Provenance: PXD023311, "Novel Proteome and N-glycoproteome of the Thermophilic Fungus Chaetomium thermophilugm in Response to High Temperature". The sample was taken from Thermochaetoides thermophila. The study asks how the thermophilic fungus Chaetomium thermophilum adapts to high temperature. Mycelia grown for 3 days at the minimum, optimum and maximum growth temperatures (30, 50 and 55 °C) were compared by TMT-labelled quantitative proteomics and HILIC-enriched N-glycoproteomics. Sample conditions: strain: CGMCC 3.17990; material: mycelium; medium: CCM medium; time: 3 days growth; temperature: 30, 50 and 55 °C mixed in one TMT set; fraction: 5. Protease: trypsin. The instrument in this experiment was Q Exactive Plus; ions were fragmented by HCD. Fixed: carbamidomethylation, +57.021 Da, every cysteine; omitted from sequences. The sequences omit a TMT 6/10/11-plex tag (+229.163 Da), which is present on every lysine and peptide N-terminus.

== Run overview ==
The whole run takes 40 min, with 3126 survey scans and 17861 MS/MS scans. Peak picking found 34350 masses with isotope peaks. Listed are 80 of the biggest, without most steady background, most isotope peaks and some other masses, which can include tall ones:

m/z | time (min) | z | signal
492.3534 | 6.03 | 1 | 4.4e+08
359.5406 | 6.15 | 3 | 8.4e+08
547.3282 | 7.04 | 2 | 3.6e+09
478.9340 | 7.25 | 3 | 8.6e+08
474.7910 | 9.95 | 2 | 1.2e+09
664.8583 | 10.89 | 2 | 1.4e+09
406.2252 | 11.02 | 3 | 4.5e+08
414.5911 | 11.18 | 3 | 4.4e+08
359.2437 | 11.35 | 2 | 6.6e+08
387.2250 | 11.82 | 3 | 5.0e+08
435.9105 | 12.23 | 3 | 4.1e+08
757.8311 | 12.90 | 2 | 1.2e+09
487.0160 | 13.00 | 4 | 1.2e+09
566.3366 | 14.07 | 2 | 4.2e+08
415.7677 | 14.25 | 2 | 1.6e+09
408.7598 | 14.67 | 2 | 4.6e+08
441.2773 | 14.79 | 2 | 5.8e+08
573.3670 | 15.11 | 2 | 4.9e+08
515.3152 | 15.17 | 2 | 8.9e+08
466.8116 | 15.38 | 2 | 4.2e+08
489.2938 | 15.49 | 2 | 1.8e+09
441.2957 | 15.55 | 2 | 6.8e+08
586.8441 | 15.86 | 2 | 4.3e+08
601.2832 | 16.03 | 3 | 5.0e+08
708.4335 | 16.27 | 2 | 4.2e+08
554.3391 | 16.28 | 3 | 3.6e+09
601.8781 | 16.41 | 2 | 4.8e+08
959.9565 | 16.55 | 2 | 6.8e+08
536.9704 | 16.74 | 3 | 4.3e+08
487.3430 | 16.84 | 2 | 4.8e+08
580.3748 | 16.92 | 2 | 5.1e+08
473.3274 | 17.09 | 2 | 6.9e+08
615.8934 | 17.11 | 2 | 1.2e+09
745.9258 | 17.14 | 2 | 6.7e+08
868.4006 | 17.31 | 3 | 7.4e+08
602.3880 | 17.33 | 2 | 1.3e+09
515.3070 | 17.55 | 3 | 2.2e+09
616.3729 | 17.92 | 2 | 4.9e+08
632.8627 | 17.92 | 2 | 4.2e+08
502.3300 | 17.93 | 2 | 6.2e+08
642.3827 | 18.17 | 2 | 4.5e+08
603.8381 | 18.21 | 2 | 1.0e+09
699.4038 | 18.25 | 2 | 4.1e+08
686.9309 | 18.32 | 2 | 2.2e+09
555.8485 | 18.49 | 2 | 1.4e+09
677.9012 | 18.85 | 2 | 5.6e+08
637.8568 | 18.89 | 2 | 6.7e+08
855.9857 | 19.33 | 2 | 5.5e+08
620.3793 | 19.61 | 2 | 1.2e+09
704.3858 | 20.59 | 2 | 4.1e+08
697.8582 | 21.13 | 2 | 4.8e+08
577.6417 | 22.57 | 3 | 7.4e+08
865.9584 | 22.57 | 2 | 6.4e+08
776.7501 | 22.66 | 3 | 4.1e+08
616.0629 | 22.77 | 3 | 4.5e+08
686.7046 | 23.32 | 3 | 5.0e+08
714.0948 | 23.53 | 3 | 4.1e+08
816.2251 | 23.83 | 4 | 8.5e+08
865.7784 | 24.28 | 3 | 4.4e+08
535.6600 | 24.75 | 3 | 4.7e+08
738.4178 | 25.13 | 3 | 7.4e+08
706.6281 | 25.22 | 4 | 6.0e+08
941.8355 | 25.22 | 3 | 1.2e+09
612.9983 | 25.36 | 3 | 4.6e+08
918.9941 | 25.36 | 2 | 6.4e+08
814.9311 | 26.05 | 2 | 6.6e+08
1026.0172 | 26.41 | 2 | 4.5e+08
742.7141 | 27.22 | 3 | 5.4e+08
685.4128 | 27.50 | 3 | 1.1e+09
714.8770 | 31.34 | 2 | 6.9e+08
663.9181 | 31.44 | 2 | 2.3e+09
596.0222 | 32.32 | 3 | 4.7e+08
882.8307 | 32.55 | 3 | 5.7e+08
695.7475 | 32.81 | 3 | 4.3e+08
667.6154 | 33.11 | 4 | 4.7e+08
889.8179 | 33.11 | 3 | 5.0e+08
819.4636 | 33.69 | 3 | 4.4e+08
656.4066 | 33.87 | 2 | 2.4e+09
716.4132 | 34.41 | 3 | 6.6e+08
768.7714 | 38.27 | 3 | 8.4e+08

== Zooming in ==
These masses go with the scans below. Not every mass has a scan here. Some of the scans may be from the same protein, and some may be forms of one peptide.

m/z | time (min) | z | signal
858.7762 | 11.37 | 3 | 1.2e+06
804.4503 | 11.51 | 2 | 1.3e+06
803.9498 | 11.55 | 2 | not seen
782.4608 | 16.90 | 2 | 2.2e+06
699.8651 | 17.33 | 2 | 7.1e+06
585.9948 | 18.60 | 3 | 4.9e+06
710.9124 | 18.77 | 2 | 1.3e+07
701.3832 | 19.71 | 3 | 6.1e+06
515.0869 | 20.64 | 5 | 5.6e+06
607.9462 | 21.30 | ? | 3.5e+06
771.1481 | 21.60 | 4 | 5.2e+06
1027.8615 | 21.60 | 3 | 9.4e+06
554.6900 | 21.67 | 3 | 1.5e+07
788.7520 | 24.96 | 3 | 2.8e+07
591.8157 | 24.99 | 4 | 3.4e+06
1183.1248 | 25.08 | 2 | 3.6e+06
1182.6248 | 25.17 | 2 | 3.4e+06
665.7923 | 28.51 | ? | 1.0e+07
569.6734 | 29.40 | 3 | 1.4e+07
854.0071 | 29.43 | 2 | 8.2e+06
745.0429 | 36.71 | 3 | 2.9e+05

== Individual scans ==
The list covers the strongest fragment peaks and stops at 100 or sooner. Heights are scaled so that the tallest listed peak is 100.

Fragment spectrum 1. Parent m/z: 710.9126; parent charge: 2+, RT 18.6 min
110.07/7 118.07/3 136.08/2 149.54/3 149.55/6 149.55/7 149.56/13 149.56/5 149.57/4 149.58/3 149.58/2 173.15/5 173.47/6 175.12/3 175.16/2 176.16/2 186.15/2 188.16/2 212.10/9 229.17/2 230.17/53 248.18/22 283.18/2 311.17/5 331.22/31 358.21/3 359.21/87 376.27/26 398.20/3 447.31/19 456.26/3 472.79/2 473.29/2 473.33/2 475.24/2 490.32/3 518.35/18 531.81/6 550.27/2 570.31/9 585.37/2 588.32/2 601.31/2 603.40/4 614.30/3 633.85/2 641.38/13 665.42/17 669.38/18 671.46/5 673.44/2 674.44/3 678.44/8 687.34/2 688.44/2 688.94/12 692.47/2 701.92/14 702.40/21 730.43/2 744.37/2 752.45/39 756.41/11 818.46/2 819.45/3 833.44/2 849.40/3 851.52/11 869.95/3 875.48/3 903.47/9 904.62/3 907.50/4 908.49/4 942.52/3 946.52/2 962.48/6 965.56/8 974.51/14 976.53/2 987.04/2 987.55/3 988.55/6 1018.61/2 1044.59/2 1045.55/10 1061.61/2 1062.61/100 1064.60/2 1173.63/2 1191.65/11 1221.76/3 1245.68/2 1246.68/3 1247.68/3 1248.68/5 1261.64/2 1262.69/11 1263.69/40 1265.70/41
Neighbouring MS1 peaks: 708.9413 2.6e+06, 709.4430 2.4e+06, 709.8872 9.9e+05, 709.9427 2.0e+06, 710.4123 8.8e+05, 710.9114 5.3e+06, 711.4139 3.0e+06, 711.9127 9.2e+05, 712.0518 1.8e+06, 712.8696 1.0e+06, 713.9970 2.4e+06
Annotation: 376.27 [y(1)]; 447.31 [y(2)]; 518.35 [y(3)]; 665.42 [y(4)]; 752.45 [y(5)]; 851.52 [y(6)]; 965.56 [y(7)]; 1062.61 [y(8)]; 531.81 [y(8)^2+]; 359.21 [b(1)]; 456.26 [b(2)]; 570.31 [b(3)]; 669.38 [b(4)]; 756.41 [b(5)]; 903.47 [b(6)]; 974.51 [b(7)]; 1045.55 [b(8)]; 1044.59 [y(8)-18]; 331.22 [a(1)]; 641.38 [a(4)]; 875.48 [a(6)]; 946.52 [a(7)]; 702.40 [prec-17^2+]; 212.10 [internal PN]; 311.17 [internal PNV]; 398.20 [internal PNVS]; 230.17 [intact tag]
Candidate sequences:
1. EPNVSFAAK, 0.99

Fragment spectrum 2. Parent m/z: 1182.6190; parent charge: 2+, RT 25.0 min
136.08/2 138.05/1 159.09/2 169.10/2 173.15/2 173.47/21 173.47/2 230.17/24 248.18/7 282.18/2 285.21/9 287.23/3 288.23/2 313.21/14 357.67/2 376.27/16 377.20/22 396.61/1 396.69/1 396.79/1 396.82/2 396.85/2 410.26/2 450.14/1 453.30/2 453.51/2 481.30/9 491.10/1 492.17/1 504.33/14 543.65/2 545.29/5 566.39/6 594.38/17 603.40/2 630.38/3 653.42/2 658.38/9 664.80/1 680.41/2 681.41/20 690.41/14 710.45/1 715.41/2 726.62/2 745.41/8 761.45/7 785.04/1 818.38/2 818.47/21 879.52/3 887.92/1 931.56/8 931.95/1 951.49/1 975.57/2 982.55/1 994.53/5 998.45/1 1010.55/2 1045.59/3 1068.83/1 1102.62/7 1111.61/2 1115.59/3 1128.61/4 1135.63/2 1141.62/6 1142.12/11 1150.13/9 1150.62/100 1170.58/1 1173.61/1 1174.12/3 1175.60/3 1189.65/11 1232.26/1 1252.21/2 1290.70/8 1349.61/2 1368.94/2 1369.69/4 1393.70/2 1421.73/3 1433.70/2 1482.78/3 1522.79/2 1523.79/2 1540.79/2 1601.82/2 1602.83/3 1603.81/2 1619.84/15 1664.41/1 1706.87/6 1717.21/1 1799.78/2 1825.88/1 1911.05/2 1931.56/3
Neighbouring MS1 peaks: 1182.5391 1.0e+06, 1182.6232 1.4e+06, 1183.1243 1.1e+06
Annotation: 376.27 [y(1)]; 504.33 [y(2)]; 690.41 [y(3)]; 761.45 [y(4)]; 818.47 [y(5)]; 931.56 [y(6)]; 1045.59 [y(7)]; 1102.62 [y(8)]; 1189.65 [y(9)]; 1290.70 [y(10)]; 1421.73 [y(11)]; 1522.79 [y(12)]; 1619.84 [y(13)]; 1706.87 [y(14)]; 994.53 [y(17)^2+]; 377.20 [b(1)]; 545.29 [b(3)]; 658.38 [b(4)]; 745.41 [b(5)]; 1175.60 [b(9)]; 1433.70 [b(12)]; 1603.81 [b(14)]; 1601.82 [y(13)-18]; 1602.83 [y(13)-17]; 481.30 [b(3)-64]; 594.38 [b(4)-64]; 681.41 [b(5)-64]; 879.52 [b(7)-64]; 1010.55 [b(8)-64]; 1369.69 [b(12)-64]; 1482.78 [b(13)-64]; 630.38 [a(4)]; 1150.62 [prec-64^2+]; 1173.61 [prec-18^2+]; 1174.12 [prec-17^2+]; 282.18 [internal PAL]; 159.09 [immonium W]; 230.17 [intact tag]; 1523.79 [y(12) 13C]
Candidate sequences:
1. M(+15.99)PALSPTMTSGNIGAWQK, 0.99

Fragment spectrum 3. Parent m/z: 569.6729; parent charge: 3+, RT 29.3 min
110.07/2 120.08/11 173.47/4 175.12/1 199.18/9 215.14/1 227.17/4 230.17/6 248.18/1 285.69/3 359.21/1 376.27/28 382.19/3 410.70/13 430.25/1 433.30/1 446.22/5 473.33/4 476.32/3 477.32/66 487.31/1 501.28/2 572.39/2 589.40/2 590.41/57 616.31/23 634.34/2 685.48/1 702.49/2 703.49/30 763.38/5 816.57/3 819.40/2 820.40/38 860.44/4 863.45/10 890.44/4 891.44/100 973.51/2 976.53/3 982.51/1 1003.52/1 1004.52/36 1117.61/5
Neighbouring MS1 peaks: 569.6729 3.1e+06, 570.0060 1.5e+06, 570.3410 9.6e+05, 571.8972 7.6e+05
Annotation: 376.27 [y(1)]; 477.32 [y(2)]; 590.41 [y(3)]; 703.49 [y(4)]; 816.57 [y(5)]; 359.21 [b(1)]; 430.25 [b(2)]; 501.28 [b(3)]; 616.31 [b(4)]; 763.38 [b(5)]; 820.40 [b(6)]; 891.44 [b(7)]; 1004.52 [b(8)]; 1117.61 [b(9)]; 572.39 [y(3)-18]; 685.48 [y(4)-18]; 863.45 [a(7)]; 976.53 [a(8)]; 199.18 [internal II-28]; 215.14 [internal IT]; 227.17 [internal II]; 120.08 [immonium F]; 230.17 [intact tag]
Candidate sequences:
1. EAADFGAIIITK, 0.99

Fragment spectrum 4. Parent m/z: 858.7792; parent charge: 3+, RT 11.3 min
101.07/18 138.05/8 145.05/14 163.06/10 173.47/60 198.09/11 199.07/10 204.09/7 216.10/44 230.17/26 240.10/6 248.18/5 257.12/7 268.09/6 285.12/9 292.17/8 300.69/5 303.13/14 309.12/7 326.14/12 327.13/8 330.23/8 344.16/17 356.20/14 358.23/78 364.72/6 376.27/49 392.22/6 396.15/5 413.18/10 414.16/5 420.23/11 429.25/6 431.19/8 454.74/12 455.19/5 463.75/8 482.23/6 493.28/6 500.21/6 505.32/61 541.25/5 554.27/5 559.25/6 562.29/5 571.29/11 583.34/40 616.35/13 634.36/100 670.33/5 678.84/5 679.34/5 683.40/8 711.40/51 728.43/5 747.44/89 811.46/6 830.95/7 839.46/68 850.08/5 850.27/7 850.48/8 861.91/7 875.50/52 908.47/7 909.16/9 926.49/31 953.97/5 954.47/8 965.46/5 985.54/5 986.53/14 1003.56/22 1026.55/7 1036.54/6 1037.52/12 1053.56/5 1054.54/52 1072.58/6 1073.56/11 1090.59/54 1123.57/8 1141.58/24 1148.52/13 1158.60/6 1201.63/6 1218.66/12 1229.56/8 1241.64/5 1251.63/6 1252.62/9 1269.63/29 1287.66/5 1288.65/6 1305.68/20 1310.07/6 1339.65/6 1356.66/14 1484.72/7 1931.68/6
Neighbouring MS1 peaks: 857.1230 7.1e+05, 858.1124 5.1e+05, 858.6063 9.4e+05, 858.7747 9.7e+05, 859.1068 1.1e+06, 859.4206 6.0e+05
Annotation: 376.27 [y(1)]; 505.32 [y(2)]; 634.36 [y(3)]; 747.44 [y(4)]; 875.50 [y(5)]; 1003.56 [y(6)]; 1090.59 [y(7)]; 1218.66 [y(8)]; 1305.68 [y(9)]; 358.23 [b(1)]; 583.34 [b(3)]; 711.40 [b(4)]; 839.46 [b(5)]; 926.49 [b(6)]; 1054.54 [b(7)]; 1141.58 [b(8)]; 1269.63 [b(9)]; 1356.66 [b(10)]; 1484.72 [b(11)]; 616.35 [y(3)-18]; 429.25 [y(5)-18^2+]; 985.54 [y(6)-18]; 986.53 [y(6)-17]; 493.28 [y(6)-18^2+]; 1072.58 [y(7)-18]; 1073.56 [y(7)-17]; 1201.63 [y(8)-17]; 1287.66 [y(9)-18]; 1288.65 [y(9)-17]; 908.47 [b(6)-18]; 1036.54 [b(7)-18]; 1037.52 [b(7)-17]; 1123.57 [b(8)-18]; 1251.63 [b(9)-18]; 1339.65 [b(10)-17]; 330.23 [a(1)]; 683.40 [a(4)]; 811.46 [a(5)]; 1026.55 [a(7)]; 1241.64 [a(9)]; 198.09 [internal QS-18]; 216.10 [internal QS]; 257.12 [internal QQ]; 285.12 [internal SQS-18]; 303.13 [internal SQS]; 326.14 [internal QQS-18]; 344.16 [internal QQS]; 431.19 [internal QSQS]; 482.23 [internal PQQQ]; 101.07 [immonium Q]; 230.17 [intact tag]; 1252.62 [b(9)-18 13C]
Candidate sequences:
1. QPQQQSQSQSQSQQLEEK, 0.99

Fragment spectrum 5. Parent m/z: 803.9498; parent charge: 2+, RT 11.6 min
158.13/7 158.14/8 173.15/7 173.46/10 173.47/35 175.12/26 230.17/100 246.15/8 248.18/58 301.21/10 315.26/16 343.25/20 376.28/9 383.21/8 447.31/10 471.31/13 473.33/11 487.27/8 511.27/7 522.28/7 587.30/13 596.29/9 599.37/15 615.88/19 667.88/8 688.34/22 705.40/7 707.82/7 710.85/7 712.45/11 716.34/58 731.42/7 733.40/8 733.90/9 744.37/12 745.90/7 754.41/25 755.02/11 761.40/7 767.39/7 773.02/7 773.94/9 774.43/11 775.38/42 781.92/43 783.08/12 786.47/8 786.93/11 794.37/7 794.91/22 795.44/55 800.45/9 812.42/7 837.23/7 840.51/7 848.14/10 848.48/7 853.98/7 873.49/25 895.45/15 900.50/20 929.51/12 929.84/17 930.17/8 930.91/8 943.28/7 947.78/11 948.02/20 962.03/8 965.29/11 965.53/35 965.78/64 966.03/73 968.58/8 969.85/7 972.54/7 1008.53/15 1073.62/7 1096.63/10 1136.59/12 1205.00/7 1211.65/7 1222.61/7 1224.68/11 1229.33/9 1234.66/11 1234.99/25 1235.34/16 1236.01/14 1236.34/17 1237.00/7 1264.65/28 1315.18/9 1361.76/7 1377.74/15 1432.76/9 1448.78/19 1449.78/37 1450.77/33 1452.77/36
Annotation: 175.12 [y(1)]; 246.15 [y(2)]; 383.21 [y(3)]; 511.27 [y(4)]; 767.39 [y(6)]; 895.45 [y(7)]; 1008.53 [y(8)]; 1136.59 [y(9)]; 1264.65 [y(10)]; 343.25 [b(1)]; 471.31 [b(2)]; 599.37 [b(3)]; 712.45 [b(4)]; 840.51 [b(5)]; 968.58 [b(6)]; 1096.63 [b(7)]; 1224.68 [b(8)]; 1361.76 [b(9)]; 315.26 [a(1)]; 795.44 [prec-17^2+]; 230.17 [intact tag]
Candidate sequences:
1. LQQLQQQQHAR, 0.99

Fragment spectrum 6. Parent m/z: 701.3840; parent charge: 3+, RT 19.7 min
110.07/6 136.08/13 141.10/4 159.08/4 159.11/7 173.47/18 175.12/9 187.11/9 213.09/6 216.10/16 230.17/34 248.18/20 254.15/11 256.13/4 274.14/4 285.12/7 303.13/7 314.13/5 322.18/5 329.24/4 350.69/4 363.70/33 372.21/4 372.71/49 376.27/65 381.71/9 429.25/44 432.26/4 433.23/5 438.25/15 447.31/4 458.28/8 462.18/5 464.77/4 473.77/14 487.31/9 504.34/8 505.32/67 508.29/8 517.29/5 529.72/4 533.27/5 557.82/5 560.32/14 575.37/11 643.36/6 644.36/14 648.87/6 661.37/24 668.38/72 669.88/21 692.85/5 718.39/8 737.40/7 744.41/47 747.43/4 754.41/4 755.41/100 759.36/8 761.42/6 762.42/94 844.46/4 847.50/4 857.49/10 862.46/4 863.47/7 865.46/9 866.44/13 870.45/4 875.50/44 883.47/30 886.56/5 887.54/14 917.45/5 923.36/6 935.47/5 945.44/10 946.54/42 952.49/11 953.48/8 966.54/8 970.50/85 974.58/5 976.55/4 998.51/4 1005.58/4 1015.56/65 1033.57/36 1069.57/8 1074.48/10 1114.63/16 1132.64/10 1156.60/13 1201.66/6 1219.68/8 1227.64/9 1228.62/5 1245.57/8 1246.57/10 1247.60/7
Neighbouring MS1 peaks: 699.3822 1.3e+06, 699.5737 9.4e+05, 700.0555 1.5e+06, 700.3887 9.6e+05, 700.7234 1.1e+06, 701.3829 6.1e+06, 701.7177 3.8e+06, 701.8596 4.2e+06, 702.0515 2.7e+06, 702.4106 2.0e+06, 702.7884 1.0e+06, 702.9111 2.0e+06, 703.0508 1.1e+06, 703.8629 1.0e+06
Annotation: 376.27 [y(1)]; 505.32 [y(2)]; 668.38 [y(3)]; 755.41 [y(4)]; 883.47 [y(5)]; 970.50 [y(6)]; 1069.57 [y(7)]; 1156.60 [y(8)]; 1227.64 [y(9)]; 432.26 [b(2)]; 560.32 [b(3)]; 661.37 [b(4)]; 762.42 [b(5)]; 875.50 [b(6)]; 946.54 [b(7)]; 1033.57 [b(8)]; 1132.64 [b(9)]; 1219.68 [b(10)]; 487.31 [y(2)-18]; 737.40 [y(4)-18]; 865.46 [y(5)-18]; 866.44 [y(5)-17]; 433.23 [y(5)-18^2+]; 952.49 [y(6)-18]; 953.48 [y(6)-17]; 643.36 [b(4)-18]; 744.41 [b(5)-18]; 857.49 [b(6)-18]; 1015.56 [b(8)-18]; 1114.63 [b(9)-18]; 1201.66 [b(10)-18]; 847.50 [a(6)]; 1005.58 [a(8)]; 159.08 [internal AS]; 159.11 [internal SV-28]; 187.11 [internal SV]; 216.10 [internal SQ]; 256.13 [internal SVS-18]; 274.14 [internal SVS]; 285.12 [internal SQS-18]; 303.13 [internal SQS]; 136.08 [immonium Y]; 230.17 [intact tag]
Candidate sequences:
1. TTQTTIASVSQSYEK, 0.99
Likely co-fragmented peptide: VEWPEGATER/2 at m/z 701.86, with 175.12 [y(1)]; 458.28 [b(2)]; 533.27 [y(5)]; 644.36 [b(3)]; 759.36 [y(7)]; 870.45 [b(5)]; 945.44 [y(8)]; 998.51 [b(7)]; 1074.48 [y(9)]

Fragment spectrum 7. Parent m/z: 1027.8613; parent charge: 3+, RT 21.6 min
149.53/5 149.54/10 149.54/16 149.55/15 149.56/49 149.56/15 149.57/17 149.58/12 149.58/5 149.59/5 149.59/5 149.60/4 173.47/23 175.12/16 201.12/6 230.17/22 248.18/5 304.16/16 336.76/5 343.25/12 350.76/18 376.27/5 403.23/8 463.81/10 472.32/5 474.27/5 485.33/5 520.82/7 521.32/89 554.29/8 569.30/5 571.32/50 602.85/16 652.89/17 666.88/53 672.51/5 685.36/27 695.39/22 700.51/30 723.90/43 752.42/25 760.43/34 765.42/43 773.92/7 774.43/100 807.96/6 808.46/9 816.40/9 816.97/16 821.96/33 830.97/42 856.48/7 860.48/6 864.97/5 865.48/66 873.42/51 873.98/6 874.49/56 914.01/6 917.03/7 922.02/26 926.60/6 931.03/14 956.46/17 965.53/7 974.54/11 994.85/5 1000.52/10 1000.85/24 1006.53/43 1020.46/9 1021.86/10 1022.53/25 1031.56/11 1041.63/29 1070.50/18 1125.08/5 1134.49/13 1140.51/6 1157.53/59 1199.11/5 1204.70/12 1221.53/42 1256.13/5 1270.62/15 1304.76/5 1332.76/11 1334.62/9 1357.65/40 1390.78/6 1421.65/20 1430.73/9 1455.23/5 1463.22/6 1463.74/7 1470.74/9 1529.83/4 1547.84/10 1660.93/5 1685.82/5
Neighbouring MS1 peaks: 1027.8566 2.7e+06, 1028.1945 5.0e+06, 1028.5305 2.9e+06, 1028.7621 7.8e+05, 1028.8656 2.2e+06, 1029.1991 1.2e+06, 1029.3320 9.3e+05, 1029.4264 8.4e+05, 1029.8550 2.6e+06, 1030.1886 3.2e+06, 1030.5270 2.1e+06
Annotation: 175.12 [y(1)]; 304.16 [y(2)]; 403.23 [y(3)]; 474.27 [y(4)]; 571.32 [y(5)]; 685.36 [y(6)]; 816.40 [y(7)]; 873.42 [y(8)]; 1020.46 [y(9)]; 1221.53 [y(11)]; 1334.62 [y(12)]; 1421.65 [y(13)]; 343.25 [b(1)]; 700.51 [b(2)]; 350.76 [b(2)^2+]; 926.60 [b(4)]; 463.81 [b(4)^2+]; 1041.63 [b(5)]; 521.32 [b(5)^2+]; 1204.70 [b(6)]; 602.85 [b(6)^2+]; 1332.76 [b(7)]; 666.88 [b(7)^2+]; 695.39 [b(8)^2+]; 723.90 [b(9)^2+]; 1547.84 [b(10)]; 774.43 [b(10)^2+]; 1660.93 [b(11)]; 830.97 [b(11)^2+]; 931.03 [b(13)^2+]; 974.54 [b(14)^2+]; 1031.56 [b(15)^2+]; 1199.11 [b(18)^2+]; 1256.13 [b(19)^2+]; 554.29 [y(5)-17]; 956.46 [y(9)-64]; 1070.50 [y(10)-64]; 1157.53 [y(11)-64]; 1270.62 [y(12)-64]; 1357.65 [y(13)-64]; 1470.74 [y(14)-64]; 1685.82 [y(17)-64]; 1529.83 [b(10)-18]; 765.42 [b(10)-18^2+]; 821.96 [b(11)-18^2+]; 865.48 [b(12)-18^2+]; 922.02 [b(13)-18^2+]; 965.53 [b(14)-18^2+]; 1125.08 [b(17)-17^2+]; 672.51 [a(2)]; 1304.76 [a(7)]; 1006.53 [prec-64^3+]; 1021.86 [prec-18^3+]; 201.12 [internal IS]; 230.17 [intact tag]
Candidate sequences:
1. LKPEDYQGGTISISNM(+15.99)GMNPAVER, 0.98

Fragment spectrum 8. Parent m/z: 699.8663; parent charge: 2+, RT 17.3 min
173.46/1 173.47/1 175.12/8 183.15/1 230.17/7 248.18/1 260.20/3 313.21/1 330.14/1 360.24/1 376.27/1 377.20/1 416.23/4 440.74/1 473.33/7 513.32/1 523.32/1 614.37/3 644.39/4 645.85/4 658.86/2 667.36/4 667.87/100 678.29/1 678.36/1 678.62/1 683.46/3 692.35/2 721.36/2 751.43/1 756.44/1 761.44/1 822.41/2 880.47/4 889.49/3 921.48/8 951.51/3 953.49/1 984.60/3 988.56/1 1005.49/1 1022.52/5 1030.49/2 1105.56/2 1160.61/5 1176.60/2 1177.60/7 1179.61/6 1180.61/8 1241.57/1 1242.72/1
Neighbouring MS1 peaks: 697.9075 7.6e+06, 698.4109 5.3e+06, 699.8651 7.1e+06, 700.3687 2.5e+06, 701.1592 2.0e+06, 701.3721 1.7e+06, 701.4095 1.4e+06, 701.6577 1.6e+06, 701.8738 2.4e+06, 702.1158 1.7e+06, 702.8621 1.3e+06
Annotation: 175.12 [y(1)]; 721.36 [y(6)]; 822.41 [y(7)]; 921.48 [y(8)]; 1022.52 [y(9)]; 377.20 [b(1)]; 953.49 [b(6)]; 330.14 [y(3)-17]; 1005.49 [y(9)-17]; 513.32 [b(3)-64]; 614.37 [b(4)-64]; 761.44 [b(5)-64]; 889.49 [b(6)-64]; 988.56 [b(7)-64]; 1160.61 [b(9)-64]; 667.87 [prec-64^2+]; 230.17 [intact tag]
Candidate sequences:
1. M(+15.99)TVTFQVGDR, 0.90

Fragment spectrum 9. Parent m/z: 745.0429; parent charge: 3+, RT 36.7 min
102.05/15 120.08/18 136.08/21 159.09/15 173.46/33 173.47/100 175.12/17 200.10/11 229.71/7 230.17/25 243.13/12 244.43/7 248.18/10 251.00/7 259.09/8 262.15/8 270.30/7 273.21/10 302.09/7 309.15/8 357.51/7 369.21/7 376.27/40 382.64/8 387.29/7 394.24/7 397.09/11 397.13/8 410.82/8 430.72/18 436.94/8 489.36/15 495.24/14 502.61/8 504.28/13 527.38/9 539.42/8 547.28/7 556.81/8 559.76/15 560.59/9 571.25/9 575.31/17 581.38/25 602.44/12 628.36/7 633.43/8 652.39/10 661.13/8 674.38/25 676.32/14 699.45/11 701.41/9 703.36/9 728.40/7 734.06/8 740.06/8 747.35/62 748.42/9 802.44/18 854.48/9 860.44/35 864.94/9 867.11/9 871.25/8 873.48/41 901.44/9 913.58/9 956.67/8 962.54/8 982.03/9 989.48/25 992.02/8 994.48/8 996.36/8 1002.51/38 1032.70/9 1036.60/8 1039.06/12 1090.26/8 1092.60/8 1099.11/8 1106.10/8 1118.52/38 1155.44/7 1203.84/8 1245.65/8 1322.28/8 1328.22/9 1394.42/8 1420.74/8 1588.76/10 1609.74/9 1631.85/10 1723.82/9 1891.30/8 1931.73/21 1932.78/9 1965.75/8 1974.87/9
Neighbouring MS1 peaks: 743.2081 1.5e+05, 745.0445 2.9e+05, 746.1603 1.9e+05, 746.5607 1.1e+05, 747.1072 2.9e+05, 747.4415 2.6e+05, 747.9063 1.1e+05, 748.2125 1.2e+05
Annotation: 175.12 [y(1)]; 262.15 [y(2)]; 504.28 [y(4)]; 575.31 [y(5)]; 674.38 [y(6)]; 802.44 [y(7)]; 873.48 [y(8)]; 1002.51 [y(9)]; 676.32 [b(4)]; 747.35 [b(5)]; 860.44 [b(6)]; 989.48 [b(7)]; 1118.52 [b(8)]; 102.05 [immonium E]; 230.17 [intact tag]
Candidate sequences:
1. DAEMALEELEAQVAELSR, 0.99

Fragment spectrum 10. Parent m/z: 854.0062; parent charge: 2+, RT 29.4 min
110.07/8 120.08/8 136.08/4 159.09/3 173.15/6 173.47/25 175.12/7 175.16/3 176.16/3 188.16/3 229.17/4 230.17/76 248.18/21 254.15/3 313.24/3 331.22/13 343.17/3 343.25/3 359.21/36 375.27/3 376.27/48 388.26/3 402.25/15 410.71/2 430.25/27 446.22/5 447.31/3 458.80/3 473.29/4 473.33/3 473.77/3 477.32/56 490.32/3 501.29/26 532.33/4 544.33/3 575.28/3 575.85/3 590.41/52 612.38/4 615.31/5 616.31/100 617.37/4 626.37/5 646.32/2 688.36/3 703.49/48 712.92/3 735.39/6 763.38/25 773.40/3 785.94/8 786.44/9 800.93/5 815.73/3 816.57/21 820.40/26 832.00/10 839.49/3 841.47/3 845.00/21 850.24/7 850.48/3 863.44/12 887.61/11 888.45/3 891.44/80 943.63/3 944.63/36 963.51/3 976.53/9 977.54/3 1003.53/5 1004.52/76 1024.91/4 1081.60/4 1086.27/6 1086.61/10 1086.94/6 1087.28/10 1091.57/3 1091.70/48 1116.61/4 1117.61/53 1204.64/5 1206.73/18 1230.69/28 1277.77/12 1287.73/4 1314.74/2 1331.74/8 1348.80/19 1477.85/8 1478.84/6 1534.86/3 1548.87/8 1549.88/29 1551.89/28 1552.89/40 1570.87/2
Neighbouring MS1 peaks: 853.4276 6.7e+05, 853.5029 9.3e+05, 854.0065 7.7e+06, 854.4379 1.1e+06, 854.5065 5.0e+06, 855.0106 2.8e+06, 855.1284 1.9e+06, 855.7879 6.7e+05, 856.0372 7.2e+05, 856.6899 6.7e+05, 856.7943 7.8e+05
The same neutral mass as scan 3, in a different charge state and at about the same time. The peaks in common include that scan's b(7), b(8), b(9), y(1), y(2), y(3), y(4) and y(5).
Annotation: 376.27 [y(1)]; 477.32 [y(2)]; 590.41 [y(3)]; 703.49 [y(4)]; 816.57 [y(5)]; 887.61 [y(6)]; 944.63 [y(7)]; 1091.70 [y(8)]; 1206.73 [y(9)]; 1277.77 [y(10)]; 1348.80 [y(11)]; 359.21 [b(1)]; 430.25 [b(2)]; 501.29 [b(3)]; 616.31 [b(4)]; 763.38 [b(5)]; 820.40 [b(6)]; 891.44 [b(7)]; 1004.52 [b(8)]; 1117.61 [b(9)]; 1230.69 [b(10)]; 1331.74 [b(11)]; 331.22 [a(1)]; 402.25 [a(2)]; 473.29 [a(3)]; 735.39 [a(5)]; 863.44 [a(7)]; 976.53 [a(8)]; 845.00 [prec-18^2+]; 120.08 [immonium F]; 230.17 [intact tag]
Candidate sequences:
1. EAADFGAIIITK, 0.99

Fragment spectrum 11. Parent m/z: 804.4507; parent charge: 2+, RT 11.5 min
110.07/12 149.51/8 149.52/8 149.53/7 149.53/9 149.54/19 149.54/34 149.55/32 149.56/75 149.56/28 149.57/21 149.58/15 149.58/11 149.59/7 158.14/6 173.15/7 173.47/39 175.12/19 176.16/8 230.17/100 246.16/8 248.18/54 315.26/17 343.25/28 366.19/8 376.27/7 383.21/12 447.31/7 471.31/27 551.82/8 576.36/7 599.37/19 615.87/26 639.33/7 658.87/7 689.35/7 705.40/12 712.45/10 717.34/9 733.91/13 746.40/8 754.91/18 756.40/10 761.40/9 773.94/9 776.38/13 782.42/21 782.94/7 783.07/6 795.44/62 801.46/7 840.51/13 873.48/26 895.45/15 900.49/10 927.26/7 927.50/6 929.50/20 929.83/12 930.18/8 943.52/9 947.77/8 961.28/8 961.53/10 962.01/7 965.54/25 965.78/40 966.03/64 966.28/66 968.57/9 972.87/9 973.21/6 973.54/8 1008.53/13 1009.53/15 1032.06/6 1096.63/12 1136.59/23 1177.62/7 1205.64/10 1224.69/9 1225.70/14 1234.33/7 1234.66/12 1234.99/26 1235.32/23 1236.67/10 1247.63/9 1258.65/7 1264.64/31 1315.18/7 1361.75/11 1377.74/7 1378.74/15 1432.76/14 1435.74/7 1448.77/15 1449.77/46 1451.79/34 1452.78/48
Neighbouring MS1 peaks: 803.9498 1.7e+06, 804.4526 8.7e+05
Annotation: 175.12 [y(1)]; 246.16 [y(2)]; 383.21 [y(3)]; 639.33 [y(5)]; 895.45 [y(7)]; 1008.53 [y(8)]; 1136.59 [y(9)]; 1264.64 [y(10)]; 343.25 [b(1)]; 471.31 [b(2)]; 599.37 [b(3)]; 712.45 [b(4)]; 840.51 [b(5)]; 968.57 [b(6)]; 1096.63 [b(7)]; 1224.69 [b(8)]; 1361.75 [b(9)]; 366.19 [y(3)-17]; 1247.63 [y(10)-17]; 315.26 [a(1)]; 795.44 [prec-17^2+]; 110.07 [immonium H]; 230.17 [intact tag]; 1009.53 [y(8) 13C]; 1225.70 [b(8) 13C]
Candidate sequences:
1. LQQLQQQQHAR at M+1, 0.99

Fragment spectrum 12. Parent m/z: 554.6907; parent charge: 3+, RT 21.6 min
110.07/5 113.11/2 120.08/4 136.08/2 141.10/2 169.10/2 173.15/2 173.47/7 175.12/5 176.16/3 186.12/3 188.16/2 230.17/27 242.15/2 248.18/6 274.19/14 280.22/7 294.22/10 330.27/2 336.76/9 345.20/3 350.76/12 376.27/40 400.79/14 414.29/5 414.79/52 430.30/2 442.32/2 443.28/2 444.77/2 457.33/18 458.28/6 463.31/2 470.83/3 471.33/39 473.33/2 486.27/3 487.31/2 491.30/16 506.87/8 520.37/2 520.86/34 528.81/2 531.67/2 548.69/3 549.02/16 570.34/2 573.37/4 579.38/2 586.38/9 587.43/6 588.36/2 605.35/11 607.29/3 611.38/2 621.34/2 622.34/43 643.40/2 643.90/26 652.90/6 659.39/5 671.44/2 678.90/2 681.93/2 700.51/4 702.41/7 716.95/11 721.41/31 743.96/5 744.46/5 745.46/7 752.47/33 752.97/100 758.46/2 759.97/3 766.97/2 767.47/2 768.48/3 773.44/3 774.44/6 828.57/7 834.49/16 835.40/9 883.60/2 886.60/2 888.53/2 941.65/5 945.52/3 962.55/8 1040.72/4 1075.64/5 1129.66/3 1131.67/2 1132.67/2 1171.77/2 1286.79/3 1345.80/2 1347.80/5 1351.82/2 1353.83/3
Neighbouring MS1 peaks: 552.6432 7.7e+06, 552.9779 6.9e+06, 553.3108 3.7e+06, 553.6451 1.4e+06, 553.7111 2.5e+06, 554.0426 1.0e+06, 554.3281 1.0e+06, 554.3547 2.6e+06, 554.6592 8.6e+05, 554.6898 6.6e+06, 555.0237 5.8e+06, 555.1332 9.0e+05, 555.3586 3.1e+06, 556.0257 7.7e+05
Annotation: 376.27 [y(1)]; 491.30 [y(2)]; 622.34 [y(3)]; 721.41 [y(4)]; 834.49 [y(5)]; 962.55 [y(6)]; 1075.64 [y(7)]; 587.43 [b(1)]; 294.22 [b(1)^2+]; 700.51 [b(2)]; 350.76 [b(2)^2+]; 828.57 [b(3)]; 414.79 [b(3)^2+]; 941.65 [b(4)]; 471.33 [b(4)^2+]; 1040.72 [b(5)]; 520.86 [b(5)^2+]; 1171.77 [b(6)]; 586.38 [b(6)^2+]; 1286.79 [b(7)]; 643.90 [b(7)^2+]; 945.52 [y(6)-17]; 548.69 [prec-18^3+]; 549.02 [prec-17^3+]; 242.15 [internal IQ]; 230.17 [intact tag]
Candidate sequences:
1. KIQLVMDK, 0.99

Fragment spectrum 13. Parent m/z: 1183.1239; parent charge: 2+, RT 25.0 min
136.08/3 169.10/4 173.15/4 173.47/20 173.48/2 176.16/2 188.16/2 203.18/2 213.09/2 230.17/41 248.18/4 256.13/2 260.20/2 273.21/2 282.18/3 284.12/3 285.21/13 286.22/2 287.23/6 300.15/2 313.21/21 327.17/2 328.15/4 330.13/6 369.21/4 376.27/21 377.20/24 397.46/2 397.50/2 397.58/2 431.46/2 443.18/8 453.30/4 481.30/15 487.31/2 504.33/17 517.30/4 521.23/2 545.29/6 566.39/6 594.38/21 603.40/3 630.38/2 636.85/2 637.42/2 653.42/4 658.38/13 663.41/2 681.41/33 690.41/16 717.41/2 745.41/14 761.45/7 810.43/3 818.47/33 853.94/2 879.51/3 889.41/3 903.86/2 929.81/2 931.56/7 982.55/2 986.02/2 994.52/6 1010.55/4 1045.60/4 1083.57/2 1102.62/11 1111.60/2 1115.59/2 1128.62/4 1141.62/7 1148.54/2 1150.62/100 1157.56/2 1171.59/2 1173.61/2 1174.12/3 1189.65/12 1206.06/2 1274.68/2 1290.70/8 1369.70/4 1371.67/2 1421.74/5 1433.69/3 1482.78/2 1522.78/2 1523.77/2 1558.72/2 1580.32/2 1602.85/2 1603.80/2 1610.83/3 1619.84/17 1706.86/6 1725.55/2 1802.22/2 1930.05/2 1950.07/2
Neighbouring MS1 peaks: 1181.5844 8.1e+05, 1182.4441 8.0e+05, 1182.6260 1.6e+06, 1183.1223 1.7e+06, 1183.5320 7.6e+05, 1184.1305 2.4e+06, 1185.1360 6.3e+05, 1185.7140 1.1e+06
Annotation: 376.27 [y(1)]; 504.33 [y(2)]; 690.41 [y(3)]; 761.45 [y(4)]; 818.47 [y(5)]; 931.56 [y(6)]; 1045.60 [y(7)]; 1102.62 [y(8)]; 1189.65 [y(9)]; 1290.70 [y(10)]; 1421.74 [y(11)]; 1522.78 [y(12)]; 1619.84 [y(13)]; 810.43 [y(13)^2+]; 1706.86 [y(14)]; 853.94 [y(14)^2+]; 994.52 [y(17)^2+]; 377.20 [b(1)]; 545.29 [b(3)]; 658.38 [b(4)]; 745.41 [b(5)]; 1433.69 [b(12)]; 1603.80 [b(14)]; 487.31 [y(2)-17]; 636.85 [y(10)-18^2+]; 986.02 [y(17)-17^2+]; 481.30 [b(3)-64]; 594.38 [b(4)-64]; 681.41 [b(5)-64]; 879.51 [b(7)-64]; 1010.55 [b(8)-64]; 1111.60 [b(9)-64]; 1369.70 [b(12)-64]; 1482.78 [b(13)-64]; 1610.83 [b(15)-64]; 517.30 [a(3)]; 630.38 [a(4)]; 717.41 [a(5)]; 1150.62 [prec-64^2+]; 1173.61 [prec-18^2+]; 1174.12 [prec-17^2+]; 282.18 [internal PAL]; 369.21 [internal PALS]; 230.17 [intact tag]; 1523.77 [y(12) 13C]
Candidate sequences:
1. M(+15.99)PALSPTMTSGNIGAWQK at M+1, 0.99

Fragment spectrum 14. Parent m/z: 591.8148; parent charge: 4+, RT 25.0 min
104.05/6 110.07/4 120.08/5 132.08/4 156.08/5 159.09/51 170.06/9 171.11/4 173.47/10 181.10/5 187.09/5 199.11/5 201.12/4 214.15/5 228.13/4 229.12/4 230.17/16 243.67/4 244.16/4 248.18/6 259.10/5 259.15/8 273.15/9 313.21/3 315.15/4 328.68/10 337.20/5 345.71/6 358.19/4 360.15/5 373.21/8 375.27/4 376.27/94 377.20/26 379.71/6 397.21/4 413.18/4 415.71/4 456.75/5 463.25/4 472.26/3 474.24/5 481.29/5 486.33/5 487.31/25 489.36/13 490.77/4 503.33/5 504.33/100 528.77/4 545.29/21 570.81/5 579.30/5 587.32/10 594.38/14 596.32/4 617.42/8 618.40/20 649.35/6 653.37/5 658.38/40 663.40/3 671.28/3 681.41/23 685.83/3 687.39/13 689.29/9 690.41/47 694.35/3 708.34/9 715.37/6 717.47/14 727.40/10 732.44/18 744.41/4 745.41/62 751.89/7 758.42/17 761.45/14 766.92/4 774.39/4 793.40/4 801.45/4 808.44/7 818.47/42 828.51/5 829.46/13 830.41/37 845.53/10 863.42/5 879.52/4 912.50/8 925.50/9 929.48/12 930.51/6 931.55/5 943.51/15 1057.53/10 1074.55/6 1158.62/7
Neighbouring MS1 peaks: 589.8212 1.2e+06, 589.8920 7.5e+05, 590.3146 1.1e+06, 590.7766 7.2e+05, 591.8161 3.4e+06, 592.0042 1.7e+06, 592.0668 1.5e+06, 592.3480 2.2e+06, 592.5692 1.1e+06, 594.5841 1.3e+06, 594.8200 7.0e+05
Same neutral mass as scan 2, at another charge and at about the same time. Shared peaks include that scan's b(4), b(5), y(1), y(2), y(3), y(4), y(5) and y(6).
Annotation: 376.27 [y(1)]; 504.33 [y(2)]; 690.41 [y(3)]; 345.71 [y(3)^2+]; 761.45 [y(4)]; 818.47 [y(5)]; 931.55 [y(6)]; 377.20 [b(1)]; 545.29 [b(3)]; 658.38 [b(4)]; 745.41 [b(5)]; 943.51 [b(7)]; 1074.55 [b(8)]; 487.31 [y(2)-17]; 244.16 [y(2)-17^2+]; 337.20 [y(3)-17^2+]; 801.45 [y(5)-17]; 481.29 [b(3)-64]; 594.38 [b(4)-64]; 681.41 [b(5)-64]; 727.40 [b(5)-18]; 925.50 [b(7)-18]; 171.11 [internal IG]; 181.10 [internal PT-18]; 199.11 [internal PT]; 201.12 [internal LS]; 228.13 [internal NI]; 259.10 [internal SGN]; 315.15 [internal WQ]; 360.15 [internal TSGN]; 104.05 [immonium M]; 159.09 [immonium W]; 230.17 [intact tag]
Candidate sequences:
1. M(+15.99)PALSPTMTSGNIGAWQK, 0.99

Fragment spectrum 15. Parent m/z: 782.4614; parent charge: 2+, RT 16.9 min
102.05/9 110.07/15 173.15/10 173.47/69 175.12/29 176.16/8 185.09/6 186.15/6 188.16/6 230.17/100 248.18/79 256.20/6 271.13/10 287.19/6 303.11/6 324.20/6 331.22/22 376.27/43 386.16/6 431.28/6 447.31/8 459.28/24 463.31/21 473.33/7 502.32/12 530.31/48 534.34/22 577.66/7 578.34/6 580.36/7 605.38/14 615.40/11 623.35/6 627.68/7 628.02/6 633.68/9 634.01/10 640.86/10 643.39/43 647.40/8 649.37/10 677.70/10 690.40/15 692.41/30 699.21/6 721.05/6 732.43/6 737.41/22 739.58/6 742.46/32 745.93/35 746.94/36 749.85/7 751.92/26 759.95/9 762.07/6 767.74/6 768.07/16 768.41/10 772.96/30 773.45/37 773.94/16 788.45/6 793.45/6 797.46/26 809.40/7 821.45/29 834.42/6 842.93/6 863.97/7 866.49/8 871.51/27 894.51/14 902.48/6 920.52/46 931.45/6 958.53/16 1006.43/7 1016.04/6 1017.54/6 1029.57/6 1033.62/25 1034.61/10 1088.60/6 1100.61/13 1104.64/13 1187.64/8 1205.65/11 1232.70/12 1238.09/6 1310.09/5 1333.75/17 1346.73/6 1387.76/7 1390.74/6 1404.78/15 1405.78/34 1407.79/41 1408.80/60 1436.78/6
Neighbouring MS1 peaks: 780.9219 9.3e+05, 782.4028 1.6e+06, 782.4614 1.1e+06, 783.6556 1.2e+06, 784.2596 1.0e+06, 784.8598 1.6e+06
Annotation: 376.27 [y(1)]; 463.31 [y(2)]; 534.34 [y(3)]; 605.38 [y(4)]; 692.41 [y(5)]; 821.45 [y(6)]; 920.52 [y(7)]; 1104.64 [y(9)]; 1232.70 [y(10)]; 331.22 [b(1)]; 459.28 [b(2)]; 530.31 [b(3)]; 643.39 [b(4)]; 742.46 [b(5)]; 871.51 [b(6)]; 958.53 [b(7)]; 1029.57 [b(8)]; 1100.61 [b(9)]; 1187.64 [b(10)]; 431.28 [a(2)]; 502.32 [a(3)]; 615.40 [a(4)]; 772.96 [prec-18^2+]; 773.45 [prec-17^2+]; 102.05 [immonium E]; 230.17 [intact tag]
Candidate sequences:
1. TQAIVESAASK at M+1, 0.99

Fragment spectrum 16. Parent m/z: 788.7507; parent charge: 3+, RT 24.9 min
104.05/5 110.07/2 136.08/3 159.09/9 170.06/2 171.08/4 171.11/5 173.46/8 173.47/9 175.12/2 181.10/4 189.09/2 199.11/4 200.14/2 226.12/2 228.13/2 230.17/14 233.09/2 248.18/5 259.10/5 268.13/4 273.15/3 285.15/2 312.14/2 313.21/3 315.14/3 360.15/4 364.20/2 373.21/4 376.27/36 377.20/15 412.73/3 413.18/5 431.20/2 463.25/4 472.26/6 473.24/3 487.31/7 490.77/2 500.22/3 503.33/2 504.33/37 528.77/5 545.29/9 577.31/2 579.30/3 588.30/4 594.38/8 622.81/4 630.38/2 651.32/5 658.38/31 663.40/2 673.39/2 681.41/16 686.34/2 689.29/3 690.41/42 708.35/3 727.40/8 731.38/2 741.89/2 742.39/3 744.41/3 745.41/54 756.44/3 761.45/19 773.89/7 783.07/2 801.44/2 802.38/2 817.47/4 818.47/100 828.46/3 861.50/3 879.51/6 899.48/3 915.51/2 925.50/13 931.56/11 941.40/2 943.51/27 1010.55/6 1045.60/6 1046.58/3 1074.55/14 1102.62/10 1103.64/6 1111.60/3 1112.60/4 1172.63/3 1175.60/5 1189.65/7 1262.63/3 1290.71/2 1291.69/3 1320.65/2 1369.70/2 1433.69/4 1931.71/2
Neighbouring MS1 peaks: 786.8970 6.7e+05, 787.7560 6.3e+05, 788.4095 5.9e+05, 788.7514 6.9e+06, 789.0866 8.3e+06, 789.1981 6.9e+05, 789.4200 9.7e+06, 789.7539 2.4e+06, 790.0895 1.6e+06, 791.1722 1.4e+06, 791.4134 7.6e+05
Same neutral mass as scan 14, in a different charge state and at about the same time. Shared peaks include scan 14's b(7), b(8), y(1), y(2), y(3), y(4), y(5) and y(6).
Annotation: 376.27 [y(1)]; 504.33 [y(2)]; 690.41 [y(3)]; 761.45 [y(4)]; 818.47 [y(5)]; 931.56 [y(6)]; 1045.60 [y(7)]; 1102.62 [y(8)]; 1189.65 [y(9)]; 1290.71 [y(10)]; 377.20 [b(1)]; 545.29 [b(3)]; 658.38 [b(4)]; 745.41 [b(5)]; 943.51 [b(7)]; 1074.55 [b(8)]; 1175.60 [b(9)]; 1262.63 [b(10)]; 1433.69 [b(12)]; 487.31 [y(2)-17]; 673.39 [y(3)-17]; 801.44 [y(5)-17]; 1172.63 [y(9)-17]; 594.38 [b(4)-64]; 681.41 [b(5)-64]; 727.40 [b(5)-18]; 879.51 [b(7)-64]; 925.50 [b(7)-18]; 1010.55 [b(8)-64]; 1111.60 [b(9)-64]; 1369.70 [b(12)-64]; 630.38 [a(4)]; 915.51 [a(7)]; 783.07 [prec-17^3+]; 171.08 [internal TS-18]; 171.11 [internal IG]; 181.10 [internal PT-18]; 189.09 [internal TS]; 199.11 [internal PT]; 200.14 [internal NI-28]; 228.13 [internal NI]; 233.09 [internal TM]; 259.10 [internal SGN]; 285.15 [internal GNI]; 315.14 [internal WQ]; 360.15 [internal TSGN]; 431.20 [internal PTMT]; 104.05 [immonium M]; 159.09 [immonium W]; 230.17 [intact tag]; 1112.60 [b(9)-64 13C]
Candidate sequences:
1. M(+15.99)PALSPTMTSGNIGAWQK, 0.99

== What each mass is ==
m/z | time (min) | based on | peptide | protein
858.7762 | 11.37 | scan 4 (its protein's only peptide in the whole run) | QPQQQSQSQSQSQQLEEK | cyclin-dependent kinase (G0SFI9) (rests on one peptide)
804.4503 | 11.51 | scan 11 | LQQLQQQQHAR at M+1 | LIM-domain binding protein-domain-containing protein (G0RY08)
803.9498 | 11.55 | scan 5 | LQQLQQQQHAR | LIM-domain binding protein-domain-containing protein (G0RY08)
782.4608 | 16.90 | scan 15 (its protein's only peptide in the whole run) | TQAIVESAASK at M+1 | Uncharacterized protein (G0S5B5) (rests on one peptide)
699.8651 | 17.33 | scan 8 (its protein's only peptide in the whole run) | M(+15.99)TVTFQVGDR | GOLD domain-containing protein (G0SCQ4) (rests on one peptide)
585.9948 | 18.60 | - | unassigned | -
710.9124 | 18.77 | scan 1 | EPNVSFAAK | CTHT_0032020
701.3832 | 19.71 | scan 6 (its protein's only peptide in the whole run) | TTQTTIASVSQSYEK | leucine--tRNA ligase (G0SGU5) (rests on one peptide)
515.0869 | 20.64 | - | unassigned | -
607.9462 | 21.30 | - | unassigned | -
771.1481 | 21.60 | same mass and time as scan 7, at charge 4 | LKPEDYQGGTISISNM(+15.99)GMNPAVER | CTHT_0032020
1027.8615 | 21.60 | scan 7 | LKPEDYQGGTISISNM(+15.99)GMNPAVER | CTHT_0032020
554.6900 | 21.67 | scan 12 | KIQLVMDK | LIM-domain binding protein-domain-containing protein (G0RY08)
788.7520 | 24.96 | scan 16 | M(+15.99)PALSPTMTSGNIGAWQK | CTHT_0032020
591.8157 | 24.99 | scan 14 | M(+15.99)PALSPTMTSGNIGAWQK | CTHT_0032020
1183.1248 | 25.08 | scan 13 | M(+15.99)PALSPTMTSGNIGAWQK at M+1 | CTHT_0032020
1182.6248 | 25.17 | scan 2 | M(+15.99)PALSPTMTSGNIGAWQK | CTHT_0032020
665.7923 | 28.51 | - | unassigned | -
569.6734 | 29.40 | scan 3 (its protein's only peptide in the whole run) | EAADFGAIIITK | Signal recognition particle 54 kDa protein (G0SD15) (rests on one peptide)
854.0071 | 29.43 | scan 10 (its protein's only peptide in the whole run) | EAADFGAIIITK | Signal recognition particle 54 kDa protein (G0SD15) (rests on one peptide)
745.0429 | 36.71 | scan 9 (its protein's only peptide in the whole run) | DAEMALEELEAQVAELSR | Uncharacterized protein (G0S5B5) (rests on one peptide)

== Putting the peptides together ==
- Scans 1, 2, 7, 13, 14 and 16: 3 peptides of Dihydrolipoyllysine-residue acetyltransferase component of pyruvate dehydrogenase complex, mitochondrial (CTHT_0032020, G0S4X6, Chaetomium thermophilum). These scans cover residues 39-56, 175-183 and 361-384 of its 459 residues.
- Scans 5, 11 and 12: 2 peptides of LIM-domain binding protein-domain-containing protein (CTHT_0004980, G0RY08, Chaetomium thermophilum). These scans cover residues 123-133 and 545-552 of its 871 residues.
- Scans 9 and 15: 2 peptides of Uncharacterized protein (CTHT_0024220, G0S5B5, Chaetomium thermophilum). These scans cover residues 213-230 and 313-323 of its 718 residues.